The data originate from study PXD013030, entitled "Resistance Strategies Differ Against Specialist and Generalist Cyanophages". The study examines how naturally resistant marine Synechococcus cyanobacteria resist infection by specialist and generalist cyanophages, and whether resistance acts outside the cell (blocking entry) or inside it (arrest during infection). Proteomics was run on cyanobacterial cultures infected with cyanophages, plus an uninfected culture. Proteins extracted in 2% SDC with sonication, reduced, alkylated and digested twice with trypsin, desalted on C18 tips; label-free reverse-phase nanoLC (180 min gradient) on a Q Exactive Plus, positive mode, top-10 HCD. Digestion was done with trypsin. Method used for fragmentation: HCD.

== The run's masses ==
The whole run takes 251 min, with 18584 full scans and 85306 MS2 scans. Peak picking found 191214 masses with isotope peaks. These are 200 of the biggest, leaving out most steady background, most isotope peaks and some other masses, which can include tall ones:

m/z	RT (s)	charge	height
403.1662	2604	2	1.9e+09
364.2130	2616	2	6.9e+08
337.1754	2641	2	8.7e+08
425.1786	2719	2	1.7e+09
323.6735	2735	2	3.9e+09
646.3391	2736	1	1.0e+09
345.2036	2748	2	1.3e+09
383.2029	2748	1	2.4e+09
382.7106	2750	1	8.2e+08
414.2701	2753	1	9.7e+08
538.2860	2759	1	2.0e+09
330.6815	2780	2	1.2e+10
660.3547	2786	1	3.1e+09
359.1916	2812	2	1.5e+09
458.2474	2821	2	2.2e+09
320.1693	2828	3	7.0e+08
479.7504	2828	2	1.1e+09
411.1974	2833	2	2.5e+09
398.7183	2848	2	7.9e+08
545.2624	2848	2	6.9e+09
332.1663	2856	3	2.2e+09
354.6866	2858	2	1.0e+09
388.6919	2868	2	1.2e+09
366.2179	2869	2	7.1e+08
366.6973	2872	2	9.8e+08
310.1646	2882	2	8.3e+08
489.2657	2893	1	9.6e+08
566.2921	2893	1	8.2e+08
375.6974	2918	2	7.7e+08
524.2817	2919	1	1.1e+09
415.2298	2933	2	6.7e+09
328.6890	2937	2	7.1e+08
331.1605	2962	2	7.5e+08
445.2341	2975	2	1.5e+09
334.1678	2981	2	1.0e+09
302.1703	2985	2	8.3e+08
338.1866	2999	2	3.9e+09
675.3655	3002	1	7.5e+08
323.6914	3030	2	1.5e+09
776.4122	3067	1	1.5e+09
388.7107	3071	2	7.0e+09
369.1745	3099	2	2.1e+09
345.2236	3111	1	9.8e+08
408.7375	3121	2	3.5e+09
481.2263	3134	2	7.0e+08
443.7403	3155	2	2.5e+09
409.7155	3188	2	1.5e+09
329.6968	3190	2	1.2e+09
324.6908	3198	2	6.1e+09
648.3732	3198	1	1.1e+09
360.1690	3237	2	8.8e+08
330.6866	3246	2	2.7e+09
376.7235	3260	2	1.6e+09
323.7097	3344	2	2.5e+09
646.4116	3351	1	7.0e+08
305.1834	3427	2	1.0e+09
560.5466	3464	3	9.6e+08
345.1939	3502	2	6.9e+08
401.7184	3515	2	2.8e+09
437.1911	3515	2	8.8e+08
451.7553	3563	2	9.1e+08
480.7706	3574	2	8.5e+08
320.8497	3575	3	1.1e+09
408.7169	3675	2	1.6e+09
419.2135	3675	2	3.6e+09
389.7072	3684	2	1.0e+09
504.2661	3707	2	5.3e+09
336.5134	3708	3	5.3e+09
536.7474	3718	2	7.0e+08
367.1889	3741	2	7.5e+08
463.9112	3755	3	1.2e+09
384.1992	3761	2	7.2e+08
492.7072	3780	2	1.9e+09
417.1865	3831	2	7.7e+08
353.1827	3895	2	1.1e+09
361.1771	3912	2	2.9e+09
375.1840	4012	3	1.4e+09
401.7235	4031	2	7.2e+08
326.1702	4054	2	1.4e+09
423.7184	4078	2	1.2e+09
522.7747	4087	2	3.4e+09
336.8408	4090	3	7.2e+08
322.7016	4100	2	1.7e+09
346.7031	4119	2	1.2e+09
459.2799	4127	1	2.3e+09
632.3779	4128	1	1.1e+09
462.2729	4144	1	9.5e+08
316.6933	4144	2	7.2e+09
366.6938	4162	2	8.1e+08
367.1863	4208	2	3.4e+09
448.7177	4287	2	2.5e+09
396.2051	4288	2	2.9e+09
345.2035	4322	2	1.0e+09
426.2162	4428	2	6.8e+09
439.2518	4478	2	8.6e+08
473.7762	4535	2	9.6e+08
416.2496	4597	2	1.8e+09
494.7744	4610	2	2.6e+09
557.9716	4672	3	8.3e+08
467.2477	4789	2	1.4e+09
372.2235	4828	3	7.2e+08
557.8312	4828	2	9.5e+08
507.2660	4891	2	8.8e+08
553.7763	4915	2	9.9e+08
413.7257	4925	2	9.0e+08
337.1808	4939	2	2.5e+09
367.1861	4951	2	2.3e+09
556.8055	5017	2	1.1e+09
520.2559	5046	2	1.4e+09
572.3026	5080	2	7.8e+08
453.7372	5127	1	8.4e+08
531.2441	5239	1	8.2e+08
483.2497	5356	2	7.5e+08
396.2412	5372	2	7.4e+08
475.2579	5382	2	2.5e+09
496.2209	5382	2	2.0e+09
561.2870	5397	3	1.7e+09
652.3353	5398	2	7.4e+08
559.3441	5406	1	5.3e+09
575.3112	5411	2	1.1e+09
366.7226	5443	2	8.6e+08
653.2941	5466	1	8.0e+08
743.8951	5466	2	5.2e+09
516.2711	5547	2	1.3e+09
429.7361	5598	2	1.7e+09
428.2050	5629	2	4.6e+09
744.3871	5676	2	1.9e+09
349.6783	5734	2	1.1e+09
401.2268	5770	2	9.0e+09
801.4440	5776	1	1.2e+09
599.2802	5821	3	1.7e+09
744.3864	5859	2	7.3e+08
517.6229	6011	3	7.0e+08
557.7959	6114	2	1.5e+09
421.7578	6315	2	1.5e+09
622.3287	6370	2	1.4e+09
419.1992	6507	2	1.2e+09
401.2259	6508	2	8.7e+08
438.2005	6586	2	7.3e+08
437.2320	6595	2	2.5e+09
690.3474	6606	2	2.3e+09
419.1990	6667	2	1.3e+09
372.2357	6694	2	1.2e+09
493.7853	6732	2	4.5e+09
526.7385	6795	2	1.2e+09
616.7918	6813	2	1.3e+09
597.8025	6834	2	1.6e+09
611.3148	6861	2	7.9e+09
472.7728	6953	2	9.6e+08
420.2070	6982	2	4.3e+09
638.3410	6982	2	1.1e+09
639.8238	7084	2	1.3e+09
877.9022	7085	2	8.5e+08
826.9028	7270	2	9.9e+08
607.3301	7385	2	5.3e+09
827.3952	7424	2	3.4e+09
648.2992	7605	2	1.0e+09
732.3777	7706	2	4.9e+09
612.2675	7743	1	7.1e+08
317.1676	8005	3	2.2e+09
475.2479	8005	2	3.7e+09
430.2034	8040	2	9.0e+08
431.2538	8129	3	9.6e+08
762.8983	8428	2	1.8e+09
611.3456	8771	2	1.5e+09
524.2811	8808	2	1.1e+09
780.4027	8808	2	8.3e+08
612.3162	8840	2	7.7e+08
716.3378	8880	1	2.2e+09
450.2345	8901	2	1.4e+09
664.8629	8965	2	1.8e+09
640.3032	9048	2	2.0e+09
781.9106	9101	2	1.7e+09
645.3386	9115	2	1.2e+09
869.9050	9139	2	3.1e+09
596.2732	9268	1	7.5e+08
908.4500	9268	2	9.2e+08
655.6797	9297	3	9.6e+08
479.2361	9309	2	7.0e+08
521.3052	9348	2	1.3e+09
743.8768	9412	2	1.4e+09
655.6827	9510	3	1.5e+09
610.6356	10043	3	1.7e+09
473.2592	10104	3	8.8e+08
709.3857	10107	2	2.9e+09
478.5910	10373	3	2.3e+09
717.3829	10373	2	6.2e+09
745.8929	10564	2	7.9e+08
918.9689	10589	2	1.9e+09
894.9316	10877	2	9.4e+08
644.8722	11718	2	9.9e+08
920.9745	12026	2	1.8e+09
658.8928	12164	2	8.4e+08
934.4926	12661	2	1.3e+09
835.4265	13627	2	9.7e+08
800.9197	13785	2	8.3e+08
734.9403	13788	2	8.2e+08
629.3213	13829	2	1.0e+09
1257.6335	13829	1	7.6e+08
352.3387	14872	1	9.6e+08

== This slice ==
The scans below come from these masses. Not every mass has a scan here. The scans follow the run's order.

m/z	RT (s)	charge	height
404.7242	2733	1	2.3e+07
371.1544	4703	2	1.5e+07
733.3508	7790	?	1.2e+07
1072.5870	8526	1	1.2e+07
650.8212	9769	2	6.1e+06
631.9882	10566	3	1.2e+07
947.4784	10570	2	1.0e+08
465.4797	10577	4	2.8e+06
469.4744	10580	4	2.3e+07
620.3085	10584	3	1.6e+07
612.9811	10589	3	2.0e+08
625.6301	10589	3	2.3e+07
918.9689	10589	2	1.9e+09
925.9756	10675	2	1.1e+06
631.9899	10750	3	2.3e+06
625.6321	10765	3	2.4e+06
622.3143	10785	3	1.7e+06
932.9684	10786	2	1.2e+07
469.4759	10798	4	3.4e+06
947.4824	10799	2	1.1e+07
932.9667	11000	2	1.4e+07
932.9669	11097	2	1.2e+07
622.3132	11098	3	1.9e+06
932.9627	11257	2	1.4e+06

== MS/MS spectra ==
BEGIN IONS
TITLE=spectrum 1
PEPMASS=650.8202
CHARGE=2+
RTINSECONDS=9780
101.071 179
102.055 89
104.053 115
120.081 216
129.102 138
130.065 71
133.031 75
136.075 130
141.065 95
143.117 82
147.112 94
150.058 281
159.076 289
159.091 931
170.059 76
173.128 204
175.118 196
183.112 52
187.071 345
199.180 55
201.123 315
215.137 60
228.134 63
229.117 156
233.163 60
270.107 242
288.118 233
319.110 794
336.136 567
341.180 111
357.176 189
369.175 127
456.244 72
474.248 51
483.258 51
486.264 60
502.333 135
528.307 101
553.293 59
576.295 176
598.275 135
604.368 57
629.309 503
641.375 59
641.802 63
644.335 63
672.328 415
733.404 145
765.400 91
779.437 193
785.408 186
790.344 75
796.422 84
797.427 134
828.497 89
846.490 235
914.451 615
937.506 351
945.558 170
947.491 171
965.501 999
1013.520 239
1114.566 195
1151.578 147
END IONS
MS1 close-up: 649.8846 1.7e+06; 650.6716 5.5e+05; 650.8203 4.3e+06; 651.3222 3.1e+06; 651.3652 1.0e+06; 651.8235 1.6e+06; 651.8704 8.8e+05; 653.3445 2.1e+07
Match: GETVERPPVWM
Reliability: secure
Assigned peaks:
102.055,immonium E
104.053,immonium M
150.058,y1
159.076,a2
159.091,immonium W
173.128,int(TV-28)
183.112,int(TV-18)
187.071,b2
201.123,int(TV)
229.117,int(VE)
270.107,b3-18
288.118,b3
336.136,y2
369.175,b4-18
474.248,b9-18^2
483.258,b9^2
486.264,int(TVER)
576.295,b10^2
629.309,y5
644.335,a6
672.328,b6
785.408,y6
914.451,y7
937.506,a9
947.491,b9-18
965.501,b9
1013.520,y8
1114.566,y9
1151.578,b10

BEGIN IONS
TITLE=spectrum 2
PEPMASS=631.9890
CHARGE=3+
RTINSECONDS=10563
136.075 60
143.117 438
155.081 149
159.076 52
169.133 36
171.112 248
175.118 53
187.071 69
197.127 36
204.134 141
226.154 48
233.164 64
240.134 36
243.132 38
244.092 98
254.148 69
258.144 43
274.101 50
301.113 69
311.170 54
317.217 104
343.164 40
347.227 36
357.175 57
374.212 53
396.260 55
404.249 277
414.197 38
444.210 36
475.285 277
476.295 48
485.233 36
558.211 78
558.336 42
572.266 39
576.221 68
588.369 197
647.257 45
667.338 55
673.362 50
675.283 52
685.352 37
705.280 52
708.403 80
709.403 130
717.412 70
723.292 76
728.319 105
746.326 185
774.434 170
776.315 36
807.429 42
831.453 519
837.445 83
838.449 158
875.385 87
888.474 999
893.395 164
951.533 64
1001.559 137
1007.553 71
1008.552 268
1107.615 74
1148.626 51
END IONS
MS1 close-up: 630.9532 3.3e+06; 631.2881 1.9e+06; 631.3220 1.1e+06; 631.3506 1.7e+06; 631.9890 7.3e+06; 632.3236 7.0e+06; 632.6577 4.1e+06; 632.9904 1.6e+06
Match: unassigned

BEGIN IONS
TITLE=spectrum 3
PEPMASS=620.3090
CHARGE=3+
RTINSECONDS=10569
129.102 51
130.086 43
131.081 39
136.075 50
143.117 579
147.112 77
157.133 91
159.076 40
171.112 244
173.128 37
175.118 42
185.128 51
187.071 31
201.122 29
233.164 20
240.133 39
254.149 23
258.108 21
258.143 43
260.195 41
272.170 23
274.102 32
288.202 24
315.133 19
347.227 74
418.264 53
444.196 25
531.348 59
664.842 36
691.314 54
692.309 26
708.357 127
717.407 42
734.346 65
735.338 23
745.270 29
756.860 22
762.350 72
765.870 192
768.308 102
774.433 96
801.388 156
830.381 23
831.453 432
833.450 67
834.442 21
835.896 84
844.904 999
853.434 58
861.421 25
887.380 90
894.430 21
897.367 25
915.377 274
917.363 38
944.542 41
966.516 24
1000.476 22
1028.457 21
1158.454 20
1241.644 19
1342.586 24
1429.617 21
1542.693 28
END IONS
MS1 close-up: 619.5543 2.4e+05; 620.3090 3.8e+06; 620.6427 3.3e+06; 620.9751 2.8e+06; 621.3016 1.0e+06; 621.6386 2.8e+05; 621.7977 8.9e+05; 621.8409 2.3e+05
Match: unidentified

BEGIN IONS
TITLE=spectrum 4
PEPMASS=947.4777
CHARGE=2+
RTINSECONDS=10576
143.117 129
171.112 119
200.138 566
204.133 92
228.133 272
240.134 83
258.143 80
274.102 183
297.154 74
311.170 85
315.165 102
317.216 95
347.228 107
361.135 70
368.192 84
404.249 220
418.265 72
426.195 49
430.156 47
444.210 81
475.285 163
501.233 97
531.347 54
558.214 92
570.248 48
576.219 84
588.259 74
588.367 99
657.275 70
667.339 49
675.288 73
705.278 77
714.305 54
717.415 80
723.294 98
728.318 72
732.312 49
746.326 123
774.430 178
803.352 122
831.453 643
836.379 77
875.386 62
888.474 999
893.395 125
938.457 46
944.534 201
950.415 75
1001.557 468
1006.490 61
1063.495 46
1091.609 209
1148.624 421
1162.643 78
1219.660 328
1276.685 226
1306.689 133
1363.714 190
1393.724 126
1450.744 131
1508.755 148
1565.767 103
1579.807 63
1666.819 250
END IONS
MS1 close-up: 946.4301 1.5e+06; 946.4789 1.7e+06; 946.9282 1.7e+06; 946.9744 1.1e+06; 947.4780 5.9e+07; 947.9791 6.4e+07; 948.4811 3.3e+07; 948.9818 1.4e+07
Match: no confident match

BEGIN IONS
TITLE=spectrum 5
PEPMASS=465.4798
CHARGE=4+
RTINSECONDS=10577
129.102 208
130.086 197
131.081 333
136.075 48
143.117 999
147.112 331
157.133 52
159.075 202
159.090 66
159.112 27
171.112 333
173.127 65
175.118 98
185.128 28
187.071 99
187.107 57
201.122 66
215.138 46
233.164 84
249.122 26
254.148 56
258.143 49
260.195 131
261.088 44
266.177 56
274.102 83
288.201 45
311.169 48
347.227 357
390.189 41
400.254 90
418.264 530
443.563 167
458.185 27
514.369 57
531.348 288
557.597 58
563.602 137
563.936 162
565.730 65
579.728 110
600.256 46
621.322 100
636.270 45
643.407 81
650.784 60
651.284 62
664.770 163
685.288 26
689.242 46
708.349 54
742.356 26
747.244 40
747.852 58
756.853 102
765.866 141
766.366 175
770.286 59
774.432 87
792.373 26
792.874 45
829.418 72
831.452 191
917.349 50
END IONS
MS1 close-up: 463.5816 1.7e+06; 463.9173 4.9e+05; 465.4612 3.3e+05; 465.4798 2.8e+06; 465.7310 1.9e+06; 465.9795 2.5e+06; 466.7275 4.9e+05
Match: none found

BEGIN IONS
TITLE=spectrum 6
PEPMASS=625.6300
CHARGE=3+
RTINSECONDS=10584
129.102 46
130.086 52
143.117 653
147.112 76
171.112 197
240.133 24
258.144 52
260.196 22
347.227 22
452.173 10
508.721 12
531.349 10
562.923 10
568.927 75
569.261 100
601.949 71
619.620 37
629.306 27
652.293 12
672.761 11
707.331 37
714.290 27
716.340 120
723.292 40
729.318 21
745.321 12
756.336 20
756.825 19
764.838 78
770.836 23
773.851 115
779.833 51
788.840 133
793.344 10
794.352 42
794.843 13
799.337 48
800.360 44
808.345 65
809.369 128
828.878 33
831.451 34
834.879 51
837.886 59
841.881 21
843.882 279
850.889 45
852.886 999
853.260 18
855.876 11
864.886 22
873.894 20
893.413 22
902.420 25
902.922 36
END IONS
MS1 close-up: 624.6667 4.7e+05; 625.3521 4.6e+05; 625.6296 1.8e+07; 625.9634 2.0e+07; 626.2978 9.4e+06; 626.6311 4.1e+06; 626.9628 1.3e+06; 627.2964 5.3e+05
Match: AVSADSSGAFIGGGELASLK, carrying a calcium ion in place of two protons (+37.947 Da) at an undetermined site
Reliability: probable
Assigned peaks:
129.102,y1-18
130.086,y1-17
143.117,a2
147.112,y1
171.112,b2
240.133,b3-18
258.144,b3
260.196,y2
347.227,y3
531.349,y5
568.927,y18^3
569.261,y18^3 M+1
601.949,y19^3
619.620,parent-18^3
629.306,y13^2
707.331,y15-18^2
716.340,y15^2
773.851,y16^2
800.360,y17-18^2
809.369,y17^2
843.882,y18-18^2
852.886,y18^2
893.413,y19-18^2
902.420,y19^2
902.922,y19^2 M+1

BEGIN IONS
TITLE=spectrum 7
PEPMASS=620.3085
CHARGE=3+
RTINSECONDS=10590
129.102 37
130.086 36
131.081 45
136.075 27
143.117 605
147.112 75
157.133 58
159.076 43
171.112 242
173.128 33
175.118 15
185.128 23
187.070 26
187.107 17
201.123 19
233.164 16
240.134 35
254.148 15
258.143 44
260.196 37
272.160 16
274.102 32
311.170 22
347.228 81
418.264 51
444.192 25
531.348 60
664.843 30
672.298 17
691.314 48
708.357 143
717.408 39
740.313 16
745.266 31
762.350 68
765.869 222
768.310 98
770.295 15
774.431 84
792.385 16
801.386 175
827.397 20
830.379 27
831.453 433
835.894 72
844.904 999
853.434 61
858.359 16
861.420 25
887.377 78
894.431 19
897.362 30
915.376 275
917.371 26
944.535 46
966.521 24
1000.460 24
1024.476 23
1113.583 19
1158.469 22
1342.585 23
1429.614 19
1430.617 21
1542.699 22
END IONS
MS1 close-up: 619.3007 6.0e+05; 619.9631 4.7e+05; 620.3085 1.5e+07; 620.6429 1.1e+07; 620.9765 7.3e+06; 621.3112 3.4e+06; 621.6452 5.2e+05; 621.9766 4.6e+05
Match: no reliable match

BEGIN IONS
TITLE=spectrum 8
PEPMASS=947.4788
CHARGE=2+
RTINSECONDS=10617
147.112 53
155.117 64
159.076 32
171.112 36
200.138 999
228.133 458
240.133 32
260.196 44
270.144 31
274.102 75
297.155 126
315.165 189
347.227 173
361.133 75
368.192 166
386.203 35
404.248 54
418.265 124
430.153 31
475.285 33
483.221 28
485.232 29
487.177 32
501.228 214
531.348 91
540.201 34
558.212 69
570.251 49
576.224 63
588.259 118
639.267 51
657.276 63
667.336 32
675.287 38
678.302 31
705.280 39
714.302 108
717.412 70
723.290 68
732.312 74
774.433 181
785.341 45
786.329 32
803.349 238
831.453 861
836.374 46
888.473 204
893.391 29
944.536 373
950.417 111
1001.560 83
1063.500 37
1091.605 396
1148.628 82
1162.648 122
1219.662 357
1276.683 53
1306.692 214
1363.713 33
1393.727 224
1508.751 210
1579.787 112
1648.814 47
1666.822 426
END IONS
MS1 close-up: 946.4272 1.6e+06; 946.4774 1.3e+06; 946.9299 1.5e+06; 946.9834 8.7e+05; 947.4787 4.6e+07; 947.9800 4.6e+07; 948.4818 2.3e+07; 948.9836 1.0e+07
Match: [Carbamidomethyl]-AVSADSSGAFIGGGELASLK
Reliability: outside chance
Assigned peaks:
147.112,y1
159.076,int(SA)
171.112,int(IG)
200.138,a2
228.133,b2
260.196,y2
274.102,int(SAD)
297.155,b3-18
315.165,b3
347.227,y3
361.133,int(SADS)
368.192,b4-18
386.203,b4
418.265,y4
483.221,b5-18
501.228,b5
531.348,y5
570.251,b6-18
588.259,b6
657.276,b7-18
675.287,b7
714.302,b8-18
717.412,y7
732.312,b8
774.433,y8
785.341,b9-18
803.349,b9
831.453,y9
944.536,y10
950.417,b10
1063.500,b11
1091.605,y11
1162.648,y12
1219.662,y13
1306.692,y14
1393.727,y15
1508.751,y16
1579.787,y17
1648.814,y18-18
1666.822,y18

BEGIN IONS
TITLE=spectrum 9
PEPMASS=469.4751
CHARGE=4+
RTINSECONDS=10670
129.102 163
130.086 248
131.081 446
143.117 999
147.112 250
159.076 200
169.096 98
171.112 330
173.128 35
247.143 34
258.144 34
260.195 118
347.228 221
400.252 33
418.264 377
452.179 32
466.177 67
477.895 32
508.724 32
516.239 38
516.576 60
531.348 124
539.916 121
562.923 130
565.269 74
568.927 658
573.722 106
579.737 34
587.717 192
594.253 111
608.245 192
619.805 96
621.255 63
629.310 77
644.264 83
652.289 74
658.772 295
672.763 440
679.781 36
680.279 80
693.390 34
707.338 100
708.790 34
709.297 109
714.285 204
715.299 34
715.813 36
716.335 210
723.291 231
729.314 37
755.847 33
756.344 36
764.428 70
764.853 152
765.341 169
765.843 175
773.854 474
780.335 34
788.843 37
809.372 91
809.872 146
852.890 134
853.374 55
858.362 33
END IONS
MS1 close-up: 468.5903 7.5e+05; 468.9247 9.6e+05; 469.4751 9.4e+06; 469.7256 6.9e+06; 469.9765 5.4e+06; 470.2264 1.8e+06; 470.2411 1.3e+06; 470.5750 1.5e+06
Match: not identified

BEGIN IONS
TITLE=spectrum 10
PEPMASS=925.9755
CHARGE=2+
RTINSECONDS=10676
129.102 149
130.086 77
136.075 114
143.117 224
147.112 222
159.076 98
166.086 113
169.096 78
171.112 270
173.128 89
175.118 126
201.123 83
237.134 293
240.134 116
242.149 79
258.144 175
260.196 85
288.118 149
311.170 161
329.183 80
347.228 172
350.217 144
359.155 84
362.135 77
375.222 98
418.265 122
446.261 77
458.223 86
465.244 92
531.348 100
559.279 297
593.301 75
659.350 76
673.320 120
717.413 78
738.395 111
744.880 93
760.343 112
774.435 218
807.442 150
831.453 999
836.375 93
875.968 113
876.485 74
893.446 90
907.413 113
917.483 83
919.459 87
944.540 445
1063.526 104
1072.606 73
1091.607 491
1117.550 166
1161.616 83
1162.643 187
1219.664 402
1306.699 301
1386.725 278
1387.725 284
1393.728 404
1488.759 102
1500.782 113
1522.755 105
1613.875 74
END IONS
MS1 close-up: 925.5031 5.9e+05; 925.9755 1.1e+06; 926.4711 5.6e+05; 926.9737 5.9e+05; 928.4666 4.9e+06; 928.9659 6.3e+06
Match: no peptide assigned

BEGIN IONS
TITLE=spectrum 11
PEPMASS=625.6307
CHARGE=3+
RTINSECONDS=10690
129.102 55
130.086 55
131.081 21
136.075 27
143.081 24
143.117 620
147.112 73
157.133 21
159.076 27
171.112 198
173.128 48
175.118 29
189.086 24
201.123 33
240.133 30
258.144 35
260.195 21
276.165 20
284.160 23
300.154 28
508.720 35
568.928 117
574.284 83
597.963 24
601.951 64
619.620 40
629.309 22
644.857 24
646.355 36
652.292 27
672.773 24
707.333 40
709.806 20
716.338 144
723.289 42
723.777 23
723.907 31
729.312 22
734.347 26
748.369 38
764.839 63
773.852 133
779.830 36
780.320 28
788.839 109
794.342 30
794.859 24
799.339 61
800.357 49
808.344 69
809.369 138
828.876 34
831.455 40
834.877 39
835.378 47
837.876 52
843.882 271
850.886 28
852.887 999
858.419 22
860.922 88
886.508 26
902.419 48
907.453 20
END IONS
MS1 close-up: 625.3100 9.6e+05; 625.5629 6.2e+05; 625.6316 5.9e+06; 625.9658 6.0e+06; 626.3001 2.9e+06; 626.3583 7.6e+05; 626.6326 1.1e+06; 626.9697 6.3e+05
Match: AVSADSSGAFIGGGELASLK, carrying a calcium ion in place of two protons (+37.947 Da) at an undetermined site
Reliability: uncertain
Assigned peaks:
129.102,y1-18
130.086,y1-17
131.081,int(SA-28)
143.117,a2
147.112,y1
159.076,int(SA)
171.112,b2
201.123,y4-17^2
240.133,b3-18
258.144,b3
260.195,y2
568.928,y18^3
601.951,y19^3
619.620,parent-18^3
629.309,y13^2
707.333,y15-18^2
716.338,y15^2
773.852,y16^2
809.369,y17^2
843.882,y18-18^2
852.887,y18^2
902.419,y19^2

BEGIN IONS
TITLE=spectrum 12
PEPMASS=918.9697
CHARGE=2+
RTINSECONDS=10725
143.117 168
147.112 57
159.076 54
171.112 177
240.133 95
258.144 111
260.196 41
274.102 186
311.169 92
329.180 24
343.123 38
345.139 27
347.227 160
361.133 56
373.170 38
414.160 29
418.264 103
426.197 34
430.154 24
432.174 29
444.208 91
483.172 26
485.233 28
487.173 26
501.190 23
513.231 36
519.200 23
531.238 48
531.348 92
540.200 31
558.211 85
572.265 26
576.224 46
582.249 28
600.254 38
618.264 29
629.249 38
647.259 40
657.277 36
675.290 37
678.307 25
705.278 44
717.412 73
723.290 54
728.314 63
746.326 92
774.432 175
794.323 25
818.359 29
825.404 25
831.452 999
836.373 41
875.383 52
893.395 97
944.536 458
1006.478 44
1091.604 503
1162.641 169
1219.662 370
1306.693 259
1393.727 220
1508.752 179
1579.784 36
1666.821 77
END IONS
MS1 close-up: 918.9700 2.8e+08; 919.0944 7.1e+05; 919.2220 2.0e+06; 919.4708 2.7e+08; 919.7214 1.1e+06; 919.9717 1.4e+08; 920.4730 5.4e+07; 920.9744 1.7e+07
Against scan 6, this peptide measures about 37.94 Da lighter. The peaks in common include that scan's b2, b3, y1, y2, y3 and y5.
Match: AVSADSSGAFIGGGELASLK
Reliability: secure
Assigned peaks:
143.117,a2
147.112,y1
159.076,int(SA)
171.112,b2
240.133,b3-18
258.144,b3
260.196,y2
274.102,int(SAD)
311.169,b4-18
329.180,b4
347.227,y3
361.133,int(SADS)
373.170,int(VSAD)
418.264,y4
426.197,b5-18
444.208,b5
513.231,b6-18
531.238,b6
531.348,y5
600.254,b7-18
618.264,b7
657.277,b8-18
675.290,b8
717.412,y7
728.314,b9-18
746.326,b9
774.432,y8
825.404,y18-17^2
831.452,y9
875.383,b10-18
893.395,b10
944.536,y10
1006.478,b11
1091.604,y11
1162.641,y12
1219.662,y13
1306.693,y14
1393.727,y15
1508.752,y16
1579.784,y17
1666.821,y18

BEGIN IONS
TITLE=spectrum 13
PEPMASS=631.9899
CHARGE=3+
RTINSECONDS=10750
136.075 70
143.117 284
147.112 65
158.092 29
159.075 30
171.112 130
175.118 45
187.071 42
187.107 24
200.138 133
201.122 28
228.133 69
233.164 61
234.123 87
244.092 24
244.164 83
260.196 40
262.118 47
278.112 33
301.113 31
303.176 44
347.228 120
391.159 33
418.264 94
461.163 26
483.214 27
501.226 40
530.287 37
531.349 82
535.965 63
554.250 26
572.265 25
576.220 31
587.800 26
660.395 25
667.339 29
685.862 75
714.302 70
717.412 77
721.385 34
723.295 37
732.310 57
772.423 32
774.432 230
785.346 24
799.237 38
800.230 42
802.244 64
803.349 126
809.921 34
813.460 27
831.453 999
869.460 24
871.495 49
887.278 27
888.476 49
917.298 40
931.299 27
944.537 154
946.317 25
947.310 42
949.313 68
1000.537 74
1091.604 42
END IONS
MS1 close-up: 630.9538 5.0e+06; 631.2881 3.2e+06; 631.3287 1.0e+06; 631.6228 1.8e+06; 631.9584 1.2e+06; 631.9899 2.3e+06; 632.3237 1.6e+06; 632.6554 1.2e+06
Compared with scan 12, this peptide measures about 57.02 Da heavier. Shared peaks include that scan's y3, y4, y5, y7, y8, y9, y10 and y11. Moved by the same mass: that scan's b2 to 228.133, b5 to 501.226, b8 to 732.310, b9 to 803.349.
Match: [Carbamidomethyl]-AVSADSSGAFIGGGELASLK
Reliability: favoured
Lower-ranked matches: AVSAD[Carbamidomethyl]SSGAFIGGGELASLK [outside chance]
Assigned peaks (first sequence):
143.117,int(IG-28)
147.112,y1
159.075,int(SA)
171.112,int(IG)
187.071,int(AD)
187.107,int(VS)
200.138,a2
201.122,y4-17^2
228.133,b2
244.092,int(GGE)
260.196,y2
301.113,int(GGGE)
347.228,y3
418.264,y4
483.214,b5-18
501.226,b5
531.349,y5
660.395,y6
714.302,b8-18
717.412,y7
732.310,b8
774.432,y8
785.346,b9-18
803.349,b9
831.453,y9
944.537,y10
1091.604,y11

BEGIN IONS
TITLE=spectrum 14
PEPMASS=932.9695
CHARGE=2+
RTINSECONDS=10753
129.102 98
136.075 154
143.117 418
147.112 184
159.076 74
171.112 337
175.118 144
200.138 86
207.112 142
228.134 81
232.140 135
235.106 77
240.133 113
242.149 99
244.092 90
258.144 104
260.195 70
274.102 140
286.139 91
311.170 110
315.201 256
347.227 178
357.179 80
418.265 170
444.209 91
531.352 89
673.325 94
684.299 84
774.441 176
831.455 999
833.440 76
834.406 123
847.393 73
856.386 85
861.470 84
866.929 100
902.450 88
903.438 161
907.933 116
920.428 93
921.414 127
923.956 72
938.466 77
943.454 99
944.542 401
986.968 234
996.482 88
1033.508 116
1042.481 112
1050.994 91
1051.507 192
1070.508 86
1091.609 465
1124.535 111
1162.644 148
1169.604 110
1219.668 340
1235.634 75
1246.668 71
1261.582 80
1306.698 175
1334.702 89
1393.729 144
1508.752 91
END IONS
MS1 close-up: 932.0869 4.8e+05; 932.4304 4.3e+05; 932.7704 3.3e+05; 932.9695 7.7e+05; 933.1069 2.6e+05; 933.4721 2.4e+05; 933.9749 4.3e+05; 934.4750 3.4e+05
Match: AVSADS[Formyl]SGAFIGGGELASLK
Reliability: uncertain
Lower-ranked matches: AVS[Formyl]ADSSGAFIGGGELASLK [outside chance]; AVSADSS[Formyl]GAFIGGGELASLK [outside chance]
Assigned peaks (first sequence):
129.102,y1-18
143.117,a2
147.112,y1
159.076,int(SA)
171.112,b2
228.134,int(IGG)
240.133,b3-18
244.092,int(GGE)
258.144,b3
260.195,y2
274.102,int(SAD)
311.170,b4-18
347.227,y3
418.265,y4
444.209,b5
531.352,y5
774.441,y8
831.455,y9
923.956,parent-18^2
944.542,y10
1091.609,y11
1162.644,y12
1219.668,y13
1306.698,y14

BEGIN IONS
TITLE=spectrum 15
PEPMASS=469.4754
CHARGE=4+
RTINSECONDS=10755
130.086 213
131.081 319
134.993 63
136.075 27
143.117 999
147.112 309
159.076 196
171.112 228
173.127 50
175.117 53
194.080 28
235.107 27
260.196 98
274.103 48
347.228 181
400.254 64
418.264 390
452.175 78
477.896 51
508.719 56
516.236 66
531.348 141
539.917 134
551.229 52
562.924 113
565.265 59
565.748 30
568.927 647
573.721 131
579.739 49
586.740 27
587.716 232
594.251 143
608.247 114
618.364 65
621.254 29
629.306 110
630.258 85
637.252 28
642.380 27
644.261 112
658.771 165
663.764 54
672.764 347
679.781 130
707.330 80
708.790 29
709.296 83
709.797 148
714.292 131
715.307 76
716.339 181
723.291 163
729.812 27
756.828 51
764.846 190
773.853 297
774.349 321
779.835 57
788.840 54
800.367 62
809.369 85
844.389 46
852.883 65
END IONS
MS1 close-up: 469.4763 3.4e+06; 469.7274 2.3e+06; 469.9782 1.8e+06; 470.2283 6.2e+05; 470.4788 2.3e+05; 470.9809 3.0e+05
Match: none found

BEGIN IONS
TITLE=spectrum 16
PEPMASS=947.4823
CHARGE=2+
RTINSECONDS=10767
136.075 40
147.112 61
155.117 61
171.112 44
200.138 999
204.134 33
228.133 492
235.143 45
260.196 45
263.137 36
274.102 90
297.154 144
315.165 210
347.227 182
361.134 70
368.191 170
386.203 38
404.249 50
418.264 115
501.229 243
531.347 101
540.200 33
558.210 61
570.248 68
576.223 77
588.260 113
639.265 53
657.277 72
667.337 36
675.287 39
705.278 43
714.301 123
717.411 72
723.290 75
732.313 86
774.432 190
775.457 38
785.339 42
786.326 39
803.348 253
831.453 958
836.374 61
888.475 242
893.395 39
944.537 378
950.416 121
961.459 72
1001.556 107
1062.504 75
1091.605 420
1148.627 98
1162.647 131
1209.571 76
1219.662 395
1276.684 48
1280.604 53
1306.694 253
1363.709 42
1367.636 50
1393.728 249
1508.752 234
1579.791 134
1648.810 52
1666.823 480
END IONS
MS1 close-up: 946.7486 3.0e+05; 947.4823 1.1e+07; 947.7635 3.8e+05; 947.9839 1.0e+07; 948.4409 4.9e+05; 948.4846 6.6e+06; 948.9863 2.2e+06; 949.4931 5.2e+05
Match: [Carbamidomethyl]-AVSADSSGAFIGGGELASLK
Reliability: uncertain
Assigned peaks:
147.112,y1
171.112,int(IG)
200.138,a2
228.133,b2
260.196,y2
274.102,int(SAD)
297.154,b3-18
315.165,b3
347.227,y3
361.134,int(SADS)
368.191,b4-18
386.203,b4
418.264,y4
501.229,b5
531.347,y5
570.248,b6-18
588.260,b6
657.277,b7-18
675.287,b7
714.301,b8-18
717.411,y7
732.313,b8
774.432,y8
785.339,b9-18
803.348,b9
831.453,y9
944.537,y10
950.416,b10
1091.605,y11
1162.647,y12
1219.662,y13
1306.694,y14
1393.728,y15
1508.752,y16
1579.791,y17
1648.810,y18-18
1666.823,y18

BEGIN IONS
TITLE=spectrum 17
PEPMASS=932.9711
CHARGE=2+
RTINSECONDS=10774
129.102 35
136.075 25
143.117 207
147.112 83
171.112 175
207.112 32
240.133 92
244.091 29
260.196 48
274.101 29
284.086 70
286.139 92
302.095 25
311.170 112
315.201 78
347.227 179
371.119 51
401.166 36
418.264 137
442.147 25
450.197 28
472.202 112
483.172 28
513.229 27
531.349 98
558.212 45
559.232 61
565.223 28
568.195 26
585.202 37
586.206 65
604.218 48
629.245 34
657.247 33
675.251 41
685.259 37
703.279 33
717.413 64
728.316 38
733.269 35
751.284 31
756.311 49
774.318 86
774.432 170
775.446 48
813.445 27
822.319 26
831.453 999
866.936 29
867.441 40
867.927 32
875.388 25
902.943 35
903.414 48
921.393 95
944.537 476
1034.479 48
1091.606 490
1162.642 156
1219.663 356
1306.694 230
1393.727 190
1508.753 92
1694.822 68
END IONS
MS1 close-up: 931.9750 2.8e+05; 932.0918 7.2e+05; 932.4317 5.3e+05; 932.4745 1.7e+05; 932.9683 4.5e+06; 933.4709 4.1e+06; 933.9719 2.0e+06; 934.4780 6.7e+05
Relative to scan 12, this peptide measures about 28.00 Da heavier. Recurring here: that scan's y9, y10, y11, y12, y13, y14, y15 and y16. Moved by the same mass: scan 12's b3 to 286.139, b5 to 472.202, b6 to 559.232, b8 to 703.279, b9 to 774.318.
Match: AVS[Formyl]ADSSGAFIGGGELASLK
Reliability: probable
Assigned peaks:
129.102,y1-18
143.117,a2
147.112,y1
171.112,b2
244.091,int(GGE)
260.196,y2
274.101,int(ADS)
284.086,int(S[Formyl]AD-18)
286.139,b3
302.095,int(S[Formyl]AD)
347.227,y3
401.166,int(VS[Formyl]AD)
418.264,y4
472.202,b5
531.349,y5
559.232,b6
703.279,b8
717.413,y7
756.311,b9-18
774.318,b9
774.432,y8
813.445,y9-18
831.453,y9
921.393,b10
944.537,y10
1034.479,b11
1091.606,y11
1162.642,y12
1219.663,y13
1306.694,y14
1393.727,y15
1508.753,y16
1694.822,y18

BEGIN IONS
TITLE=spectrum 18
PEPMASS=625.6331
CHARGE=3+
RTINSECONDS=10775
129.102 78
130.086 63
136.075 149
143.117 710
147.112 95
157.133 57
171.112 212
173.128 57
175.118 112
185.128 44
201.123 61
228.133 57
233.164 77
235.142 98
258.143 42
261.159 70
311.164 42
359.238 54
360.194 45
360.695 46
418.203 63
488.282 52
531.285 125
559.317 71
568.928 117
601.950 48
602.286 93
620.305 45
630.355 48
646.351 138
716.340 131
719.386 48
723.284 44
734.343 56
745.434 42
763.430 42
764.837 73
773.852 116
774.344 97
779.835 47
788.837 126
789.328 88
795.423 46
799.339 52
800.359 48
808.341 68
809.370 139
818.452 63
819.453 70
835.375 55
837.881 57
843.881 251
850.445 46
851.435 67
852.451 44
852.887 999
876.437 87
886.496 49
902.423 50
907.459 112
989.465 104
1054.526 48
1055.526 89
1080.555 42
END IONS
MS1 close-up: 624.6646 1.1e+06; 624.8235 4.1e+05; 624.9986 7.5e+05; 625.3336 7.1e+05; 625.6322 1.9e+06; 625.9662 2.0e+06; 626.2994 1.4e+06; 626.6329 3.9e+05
Match: AVSADSSGAFIGGGELASLK with a potassium ion in place of a proton (+37.956 Da) (unlocalised)
Reliability: uncertain
Assigned peaks:
129.102,y1-18
130.086,y1-17
143.117,a2
147.112,y1
157.133,int(LA-28)
171.112,b2
185.128,int(LA)
201.123,y4-17^2
228.133,int(IGG)
233.164,int(FI-28)
258.143,b3
261.159,int(FI)
311.164,b4-18
568.928,y18^3
601.950,y19^3
602.286,y19^3 M+1
620.305,y13-18^2
716.340,y15^2
764.837,y16-18^2
773.852,y16^2
800.359,y17-18^2
809.370,y17^2
843.881,y18-18^2
852.887,y18^2
902.423,y19^2

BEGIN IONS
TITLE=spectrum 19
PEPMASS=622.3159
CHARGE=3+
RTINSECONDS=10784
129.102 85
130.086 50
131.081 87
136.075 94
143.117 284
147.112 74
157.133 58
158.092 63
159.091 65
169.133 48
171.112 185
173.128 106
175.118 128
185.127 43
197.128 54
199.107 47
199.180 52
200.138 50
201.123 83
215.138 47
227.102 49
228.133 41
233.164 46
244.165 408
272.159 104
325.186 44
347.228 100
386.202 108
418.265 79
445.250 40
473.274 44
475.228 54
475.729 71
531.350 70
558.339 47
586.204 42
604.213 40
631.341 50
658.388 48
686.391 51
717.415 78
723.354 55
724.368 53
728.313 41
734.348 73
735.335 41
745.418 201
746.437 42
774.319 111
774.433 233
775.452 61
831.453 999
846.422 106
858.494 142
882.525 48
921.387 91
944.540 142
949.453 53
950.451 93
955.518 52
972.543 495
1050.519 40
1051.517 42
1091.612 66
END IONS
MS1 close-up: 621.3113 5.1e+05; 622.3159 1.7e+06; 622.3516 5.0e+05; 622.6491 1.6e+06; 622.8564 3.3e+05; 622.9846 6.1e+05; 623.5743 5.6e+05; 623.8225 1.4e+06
Match: AVSADS[Formyl]SGAFIGGGELASLK
Reliability: outside chance
Lower-ranked matches: AVSADSS[Formyl]GAFIGGGELASLK [outside chance]; AVS[Formyl]ADSSGAFIGGGELASLK [outside chance]
Assigned peaks (first sequence):
129.102,y1-18
130.086,y1-17
143.117,a2
147.112,y1
157.133,int(LA-28)
171.112,b2
185.127,int(LA)
201.123,y4-17^2
228.133,int(IGG)
272.159,int(LAS)
347.228,y3
418.265,y4
531.350,y5
717.415,y7
774.319,b9
774.433,y8
831.453,y9
921.387,b10
944.540,y10
1091.612,y11

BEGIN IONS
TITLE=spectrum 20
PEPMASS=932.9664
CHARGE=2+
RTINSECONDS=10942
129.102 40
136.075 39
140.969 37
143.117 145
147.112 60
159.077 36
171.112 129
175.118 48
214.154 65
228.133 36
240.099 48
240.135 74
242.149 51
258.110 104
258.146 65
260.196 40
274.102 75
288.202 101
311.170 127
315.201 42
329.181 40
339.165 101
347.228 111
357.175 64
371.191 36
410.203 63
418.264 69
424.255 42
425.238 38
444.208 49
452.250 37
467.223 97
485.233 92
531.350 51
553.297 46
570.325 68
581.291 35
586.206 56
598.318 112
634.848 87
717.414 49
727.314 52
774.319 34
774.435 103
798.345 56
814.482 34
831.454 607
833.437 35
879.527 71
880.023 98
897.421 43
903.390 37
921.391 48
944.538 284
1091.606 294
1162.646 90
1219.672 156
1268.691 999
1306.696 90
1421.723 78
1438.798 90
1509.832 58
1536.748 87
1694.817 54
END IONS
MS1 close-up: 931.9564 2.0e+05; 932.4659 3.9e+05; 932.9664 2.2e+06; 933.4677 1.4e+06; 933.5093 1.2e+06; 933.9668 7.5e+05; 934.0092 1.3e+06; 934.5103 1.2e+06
The same precursor as scan 17, but 3 min later. A modification may sit on another residue here, which would move the fragments between the two sites. Shared peaks include scan 17's y8, y9, y10, y11, y12, y13, y14 and y18.
Match: AVSADS[Formyl]SGAFIGGGELASLK
Reliability: probable
Assigned peaks:
129.102,y1-18
143.117,a2
147.112,y1
159.077,int(SA)
171.112,b2
228.133,int(IGG)
240.135,b3-18
258.146,b3
260.196,y2
274.102,int(SAD)
311.170,b4-18
329.181,b4
347.228,y3
357.175,int(GGEL)
371.191,int(GELA)
418.264,y4
444.208,b5
531.350,y5
717.414,y7
774.319,b9
774.435,y8
831.454,y9
903.390,b10-18
921.391,b10
944.538,y10
1091.606,y11
1162.646,y12
1219.672,y13
1306.696,y14
1421.723,y15
1536.748,y16
1694.817,y18

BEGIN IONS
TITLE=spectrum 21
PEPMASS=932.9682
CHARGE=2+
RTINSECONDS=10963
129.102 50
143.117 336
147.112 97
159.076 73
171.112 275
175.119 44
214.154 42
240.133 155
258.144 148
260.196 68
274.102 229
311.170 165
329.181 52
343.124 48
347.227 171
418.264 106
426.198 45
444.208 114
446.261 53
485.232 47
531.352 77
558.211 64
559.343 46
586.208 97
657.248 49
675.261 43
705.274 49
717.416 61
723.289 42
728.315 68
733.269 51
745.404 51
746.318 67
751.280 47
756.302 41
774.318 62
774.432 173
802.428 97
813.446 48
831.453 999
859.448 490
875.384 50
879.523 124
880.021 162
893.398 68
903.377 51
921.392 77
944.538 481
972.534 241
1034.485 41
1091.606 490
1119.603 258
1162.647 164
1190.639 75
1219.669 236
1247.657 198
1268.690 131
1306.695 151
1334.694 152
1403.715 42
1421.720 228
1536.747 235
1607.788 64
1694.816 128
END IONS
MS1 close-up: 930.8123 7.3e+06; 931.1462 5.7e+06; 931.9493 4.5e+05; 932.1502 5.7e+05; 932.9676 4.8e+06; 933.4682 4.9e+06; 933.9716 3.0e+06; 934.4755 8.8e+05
Match: AVSADS[Formyl]SGAFIGGGELASLK
Reliability: uncertain
Lower-ranked matches: AVSADSS[Formyl]GAFIGGGELASLK [outside chance]
Assigned peaks (first sequence):
129.102,y1-18
143.117,a2
147.112,y1
159.076,int(SA)
171.112,b2
240.133,b3-18
258.144,b3
260.196,y2
274.102,int(SAD)
311.170,b4-18
329.181,b4
347.227,y3
418.264,y4
426.198,b5-18
444.208,b5
531.352,y5
717.416,y7
774.318,b9
774.432,y8
813.446,y9-18
831.453,y9
893.398,a10
903.377,b10-18
921.392,b10
944.538,y10
1091.606,y11
1162.647,y12
1219.669,y13
1306.695,y14
1403.715,y15-18
1421.720,y15
1536.747,y16
1607.788,y17
1694.816,y18

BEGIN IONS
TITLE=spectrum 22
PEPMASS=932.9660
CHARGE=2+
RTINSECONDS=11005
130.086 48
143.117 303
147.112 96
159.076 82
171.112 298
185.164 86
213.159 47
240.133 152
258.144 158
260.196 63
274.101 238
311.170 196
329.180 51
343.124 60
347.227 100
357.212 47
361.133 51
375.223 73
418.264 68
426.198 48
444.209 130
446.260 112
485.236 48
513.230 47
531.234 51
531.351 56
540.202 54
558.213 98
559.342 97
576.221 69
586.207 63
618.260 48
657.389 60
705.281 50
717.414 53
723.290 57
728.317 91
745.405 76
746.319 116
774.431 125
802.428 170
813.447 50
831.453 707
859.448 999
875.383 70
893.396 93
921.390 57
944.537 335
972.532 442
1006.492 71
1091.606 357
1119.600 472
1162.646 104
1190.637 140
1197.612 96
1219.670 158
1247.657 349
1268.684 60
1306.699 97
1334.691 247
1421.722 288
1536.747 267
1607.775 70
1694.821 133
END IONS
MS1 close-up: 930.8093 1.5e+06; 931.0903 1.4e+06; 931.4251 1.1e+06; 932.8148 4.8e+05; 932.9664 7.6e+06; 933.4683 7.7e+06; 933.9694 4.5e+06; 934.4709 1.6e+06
The same precursor as scan 20. A modification may sit on another residue here, which would move the fragments between the two sites. Recurring here: scan 20's b3, b4, b5, y1, y2, y15, y16 and y18.
Match: AVSADSSGAFIGGGELAS[Formyl]LK
Reliability: probable
Assigned peaks:
130.086,y1-17
143.117,a2
147.112,y1
159.076,int(SA)
171.112,b2
240.133,b3-18
258.144,b3
260.196,y2
274.101,int(SAD)
311.170,b4-18
329.180,b4
357.212,y3-18
361.133,int(SADS)
375.223,y3
426.198,b5-18
444.209,b5
446.260,y4
513.230,b6-18
531.234,b6
559.342,y5
728.317,b9-18
745.405,y7
802.428,y8
859.448,y9
875.383,b10-18
893.396,b10
972.532,y10
1119.600,y11
1190.637,y12
1247.657,y13
1334.691,y14
1421.722,y15
1536.747,y16
1607.775,y17
1694.821,y18

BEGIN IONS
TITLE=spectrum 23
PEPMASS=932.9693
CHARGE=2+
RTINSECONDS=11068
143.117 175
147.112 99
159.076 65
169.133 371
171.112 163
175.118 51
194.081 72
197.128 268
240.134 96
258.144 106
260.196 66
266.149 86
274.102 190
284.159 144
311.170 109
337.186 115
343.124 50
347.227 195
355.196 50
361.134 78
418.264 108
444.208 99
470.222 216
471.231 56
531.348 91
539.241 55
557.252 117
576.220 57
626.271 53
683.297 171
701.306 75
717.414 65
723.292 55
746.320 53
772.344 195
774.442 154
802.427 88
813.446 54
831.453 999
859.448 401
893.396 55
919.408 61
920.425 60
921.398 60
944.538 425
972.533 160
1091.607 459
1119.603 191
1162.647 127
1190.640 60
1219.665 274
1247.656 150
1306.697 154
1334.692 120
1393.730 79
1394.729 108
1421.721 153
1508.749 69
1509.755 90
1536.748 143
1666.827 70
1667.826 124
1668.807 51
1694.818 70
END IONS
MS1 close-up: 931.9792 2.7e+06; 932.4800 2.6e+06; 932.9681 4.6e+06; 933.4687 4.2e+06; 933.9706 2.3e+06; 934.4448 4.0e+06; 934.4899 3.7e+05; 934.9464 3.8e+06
Match: no peptide assigned

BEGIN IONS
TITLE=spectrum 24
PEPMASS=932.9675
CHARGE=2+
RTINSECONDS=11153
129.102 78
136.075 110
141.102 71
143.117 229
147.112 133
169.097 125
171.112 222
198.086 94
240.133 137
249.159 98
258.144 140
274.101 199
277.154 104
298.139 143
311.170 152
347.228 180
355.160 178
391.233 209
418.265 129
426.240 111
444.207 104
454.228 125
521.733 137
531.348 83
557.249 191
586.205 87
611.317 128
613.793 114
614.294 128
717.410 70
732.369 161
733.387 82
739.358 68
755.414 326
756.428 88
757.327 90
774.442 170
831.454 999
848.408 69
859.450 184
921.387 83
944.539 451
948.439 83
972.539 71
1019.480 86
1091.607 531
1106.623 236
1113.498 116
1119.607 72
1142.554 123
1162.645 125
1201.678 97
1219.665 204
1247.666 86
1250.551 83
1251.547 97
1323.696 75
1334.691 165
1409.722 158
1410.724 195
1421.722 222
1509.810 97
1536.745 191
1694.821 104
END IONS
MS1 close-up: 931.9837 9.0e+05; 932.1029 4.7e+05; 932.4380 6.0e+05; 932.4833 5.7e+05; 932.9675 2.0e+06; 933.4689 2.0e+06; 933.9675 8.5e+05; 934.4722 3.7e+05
The same precursor as scan 20, but 4 min later. A modification may sit on another residue here, which would move the fragments between the two sites. The peaks in common include scan 20's y9, y10, y11, y12, y13, y15, y16 and y18.
Match: AVSADSS[Formyl]GAFIGGGELASLK
Reliability: probable
Assigned peaks:
129.102,y1-18
143.117,a2
147.112,y1
171.112,b2
240.133,b3-18
258.144,b3
274.101,int(SAD)
311.170,b4-18
347.228,y3
418.265,y4
444.207,b5
531.348,y5
717.410,y7
756.428,y8-18
831.454,y9
921.387,b10
944.539,y10
1091.607,y11
1162.645,y12
1219.665,y13
1334.691,y14
1421.722,y15
1536.745,y16
1694.821,y18

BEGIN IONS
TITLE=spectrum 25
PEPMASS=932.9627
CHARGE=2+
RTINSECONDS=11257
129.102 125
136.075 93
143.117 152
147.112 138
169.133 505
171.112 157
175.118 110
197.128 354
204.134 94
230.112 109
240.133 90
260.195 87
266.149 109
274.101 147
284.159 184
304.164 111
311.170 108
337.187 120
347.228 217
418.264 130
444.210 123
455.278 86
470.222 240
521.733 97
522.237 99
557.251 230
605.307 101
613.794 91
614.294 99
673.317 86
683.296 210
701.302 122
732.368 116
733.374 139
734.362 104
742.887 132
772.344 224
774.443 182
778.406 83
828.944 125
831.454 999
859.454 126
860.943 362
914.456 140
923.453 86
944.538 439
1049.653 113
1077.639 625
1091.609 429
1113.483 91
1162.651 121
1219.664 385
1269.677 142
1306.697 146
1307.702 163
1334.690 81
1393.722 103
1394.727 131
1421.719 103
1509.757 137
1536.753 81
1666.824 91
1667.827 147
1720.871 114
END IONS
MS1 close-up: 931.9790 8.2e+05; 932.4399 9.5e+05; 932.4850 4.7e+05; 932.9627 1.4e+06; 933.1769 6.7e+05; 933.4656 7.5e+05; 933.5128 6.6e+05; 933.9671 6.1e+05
Same precursor as scan 22, but 4 min later. A modification may sit on another residue here, which would move the fragments between the two sites. Shared peaks include that scan's b2, b5, y1, y2, y15 and y16.
Match: AVSADS[Formyl]SGAFIGGGELASLK
Reliability: uncertain
Lower-ranked matches: AVSADSS[Formyl]GAFIGGGELASLK [outside chance]
Assigned peaks (first sequence):
129.102,y1-18
143.117,a2
147.112,y1
171.112,b2
240.133,b3-18
260.195,y2
274.101,int(SAD)
311.170,b4-18
347.228,y3
418.264,y4
444.210,b5
831.454,y9
944.538,y10
1091.609,y11
1162.651,y12
1219.664,y13
1306.697,y14
1307.702,y14 M+1
1421.719,y15
1536.753,y16

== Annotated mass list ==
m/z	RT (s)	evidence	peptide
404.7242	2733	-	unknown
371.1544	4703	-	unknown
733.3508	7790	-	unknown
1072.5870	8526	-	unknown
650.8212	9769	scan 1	GETVERPPVWM
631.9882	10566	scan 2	unknown
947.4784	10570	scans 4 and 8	[Carbamidomethyl]-AVSADSSGAFIGGGELASLK (only a guess)
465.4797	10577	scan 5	unknown
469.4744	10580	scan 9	unknown
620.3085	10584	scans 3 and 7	unknown
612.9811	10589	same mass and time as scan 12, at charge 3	AVSADSSGAFIGGGELASLK
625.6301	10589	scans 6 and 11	AVSADSSGAFIGGGELASLK, carrying a calcium ion in place of two protons (+37.947 Da) at an undetermined site
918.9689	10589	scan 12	AVSADSSGAFIGGGELASLK
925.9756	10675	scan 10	unknown
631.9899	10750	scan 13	[Carbamidomethyl]-AVSADSSGAFIGGGELASLK (uncertain)
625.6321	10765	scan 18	AVSADSSGAFIGGGELASLK and a potassium ion in place of a proton (+37.956 Da), position not fixed by the fragments (only a guess)
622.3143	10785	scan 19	AVSADS[Formyl]SGAFIGGGELASLK (site uncertain)
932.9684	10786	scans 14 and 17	AVS[Formyl]ADSSGAFIGGGELASLK
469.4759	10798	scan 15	unknown
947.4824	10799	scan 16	[Carbamidomethyl]-AVSADSSGAFIGGGELASLK (only a guess)
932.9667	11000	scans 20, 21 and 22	AVSADS[Formyl]SGAFIGGGELASLK
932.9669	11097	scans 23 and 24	AVSADSS[Formyl]GAFIGGGELASLK
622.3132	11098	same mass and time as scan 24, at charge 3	AVSADSS[Formyl]GAFIGGGELASLK
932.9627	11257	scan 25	AVSADS[Formyl]SGAFIGGGELASLK (site uncertain)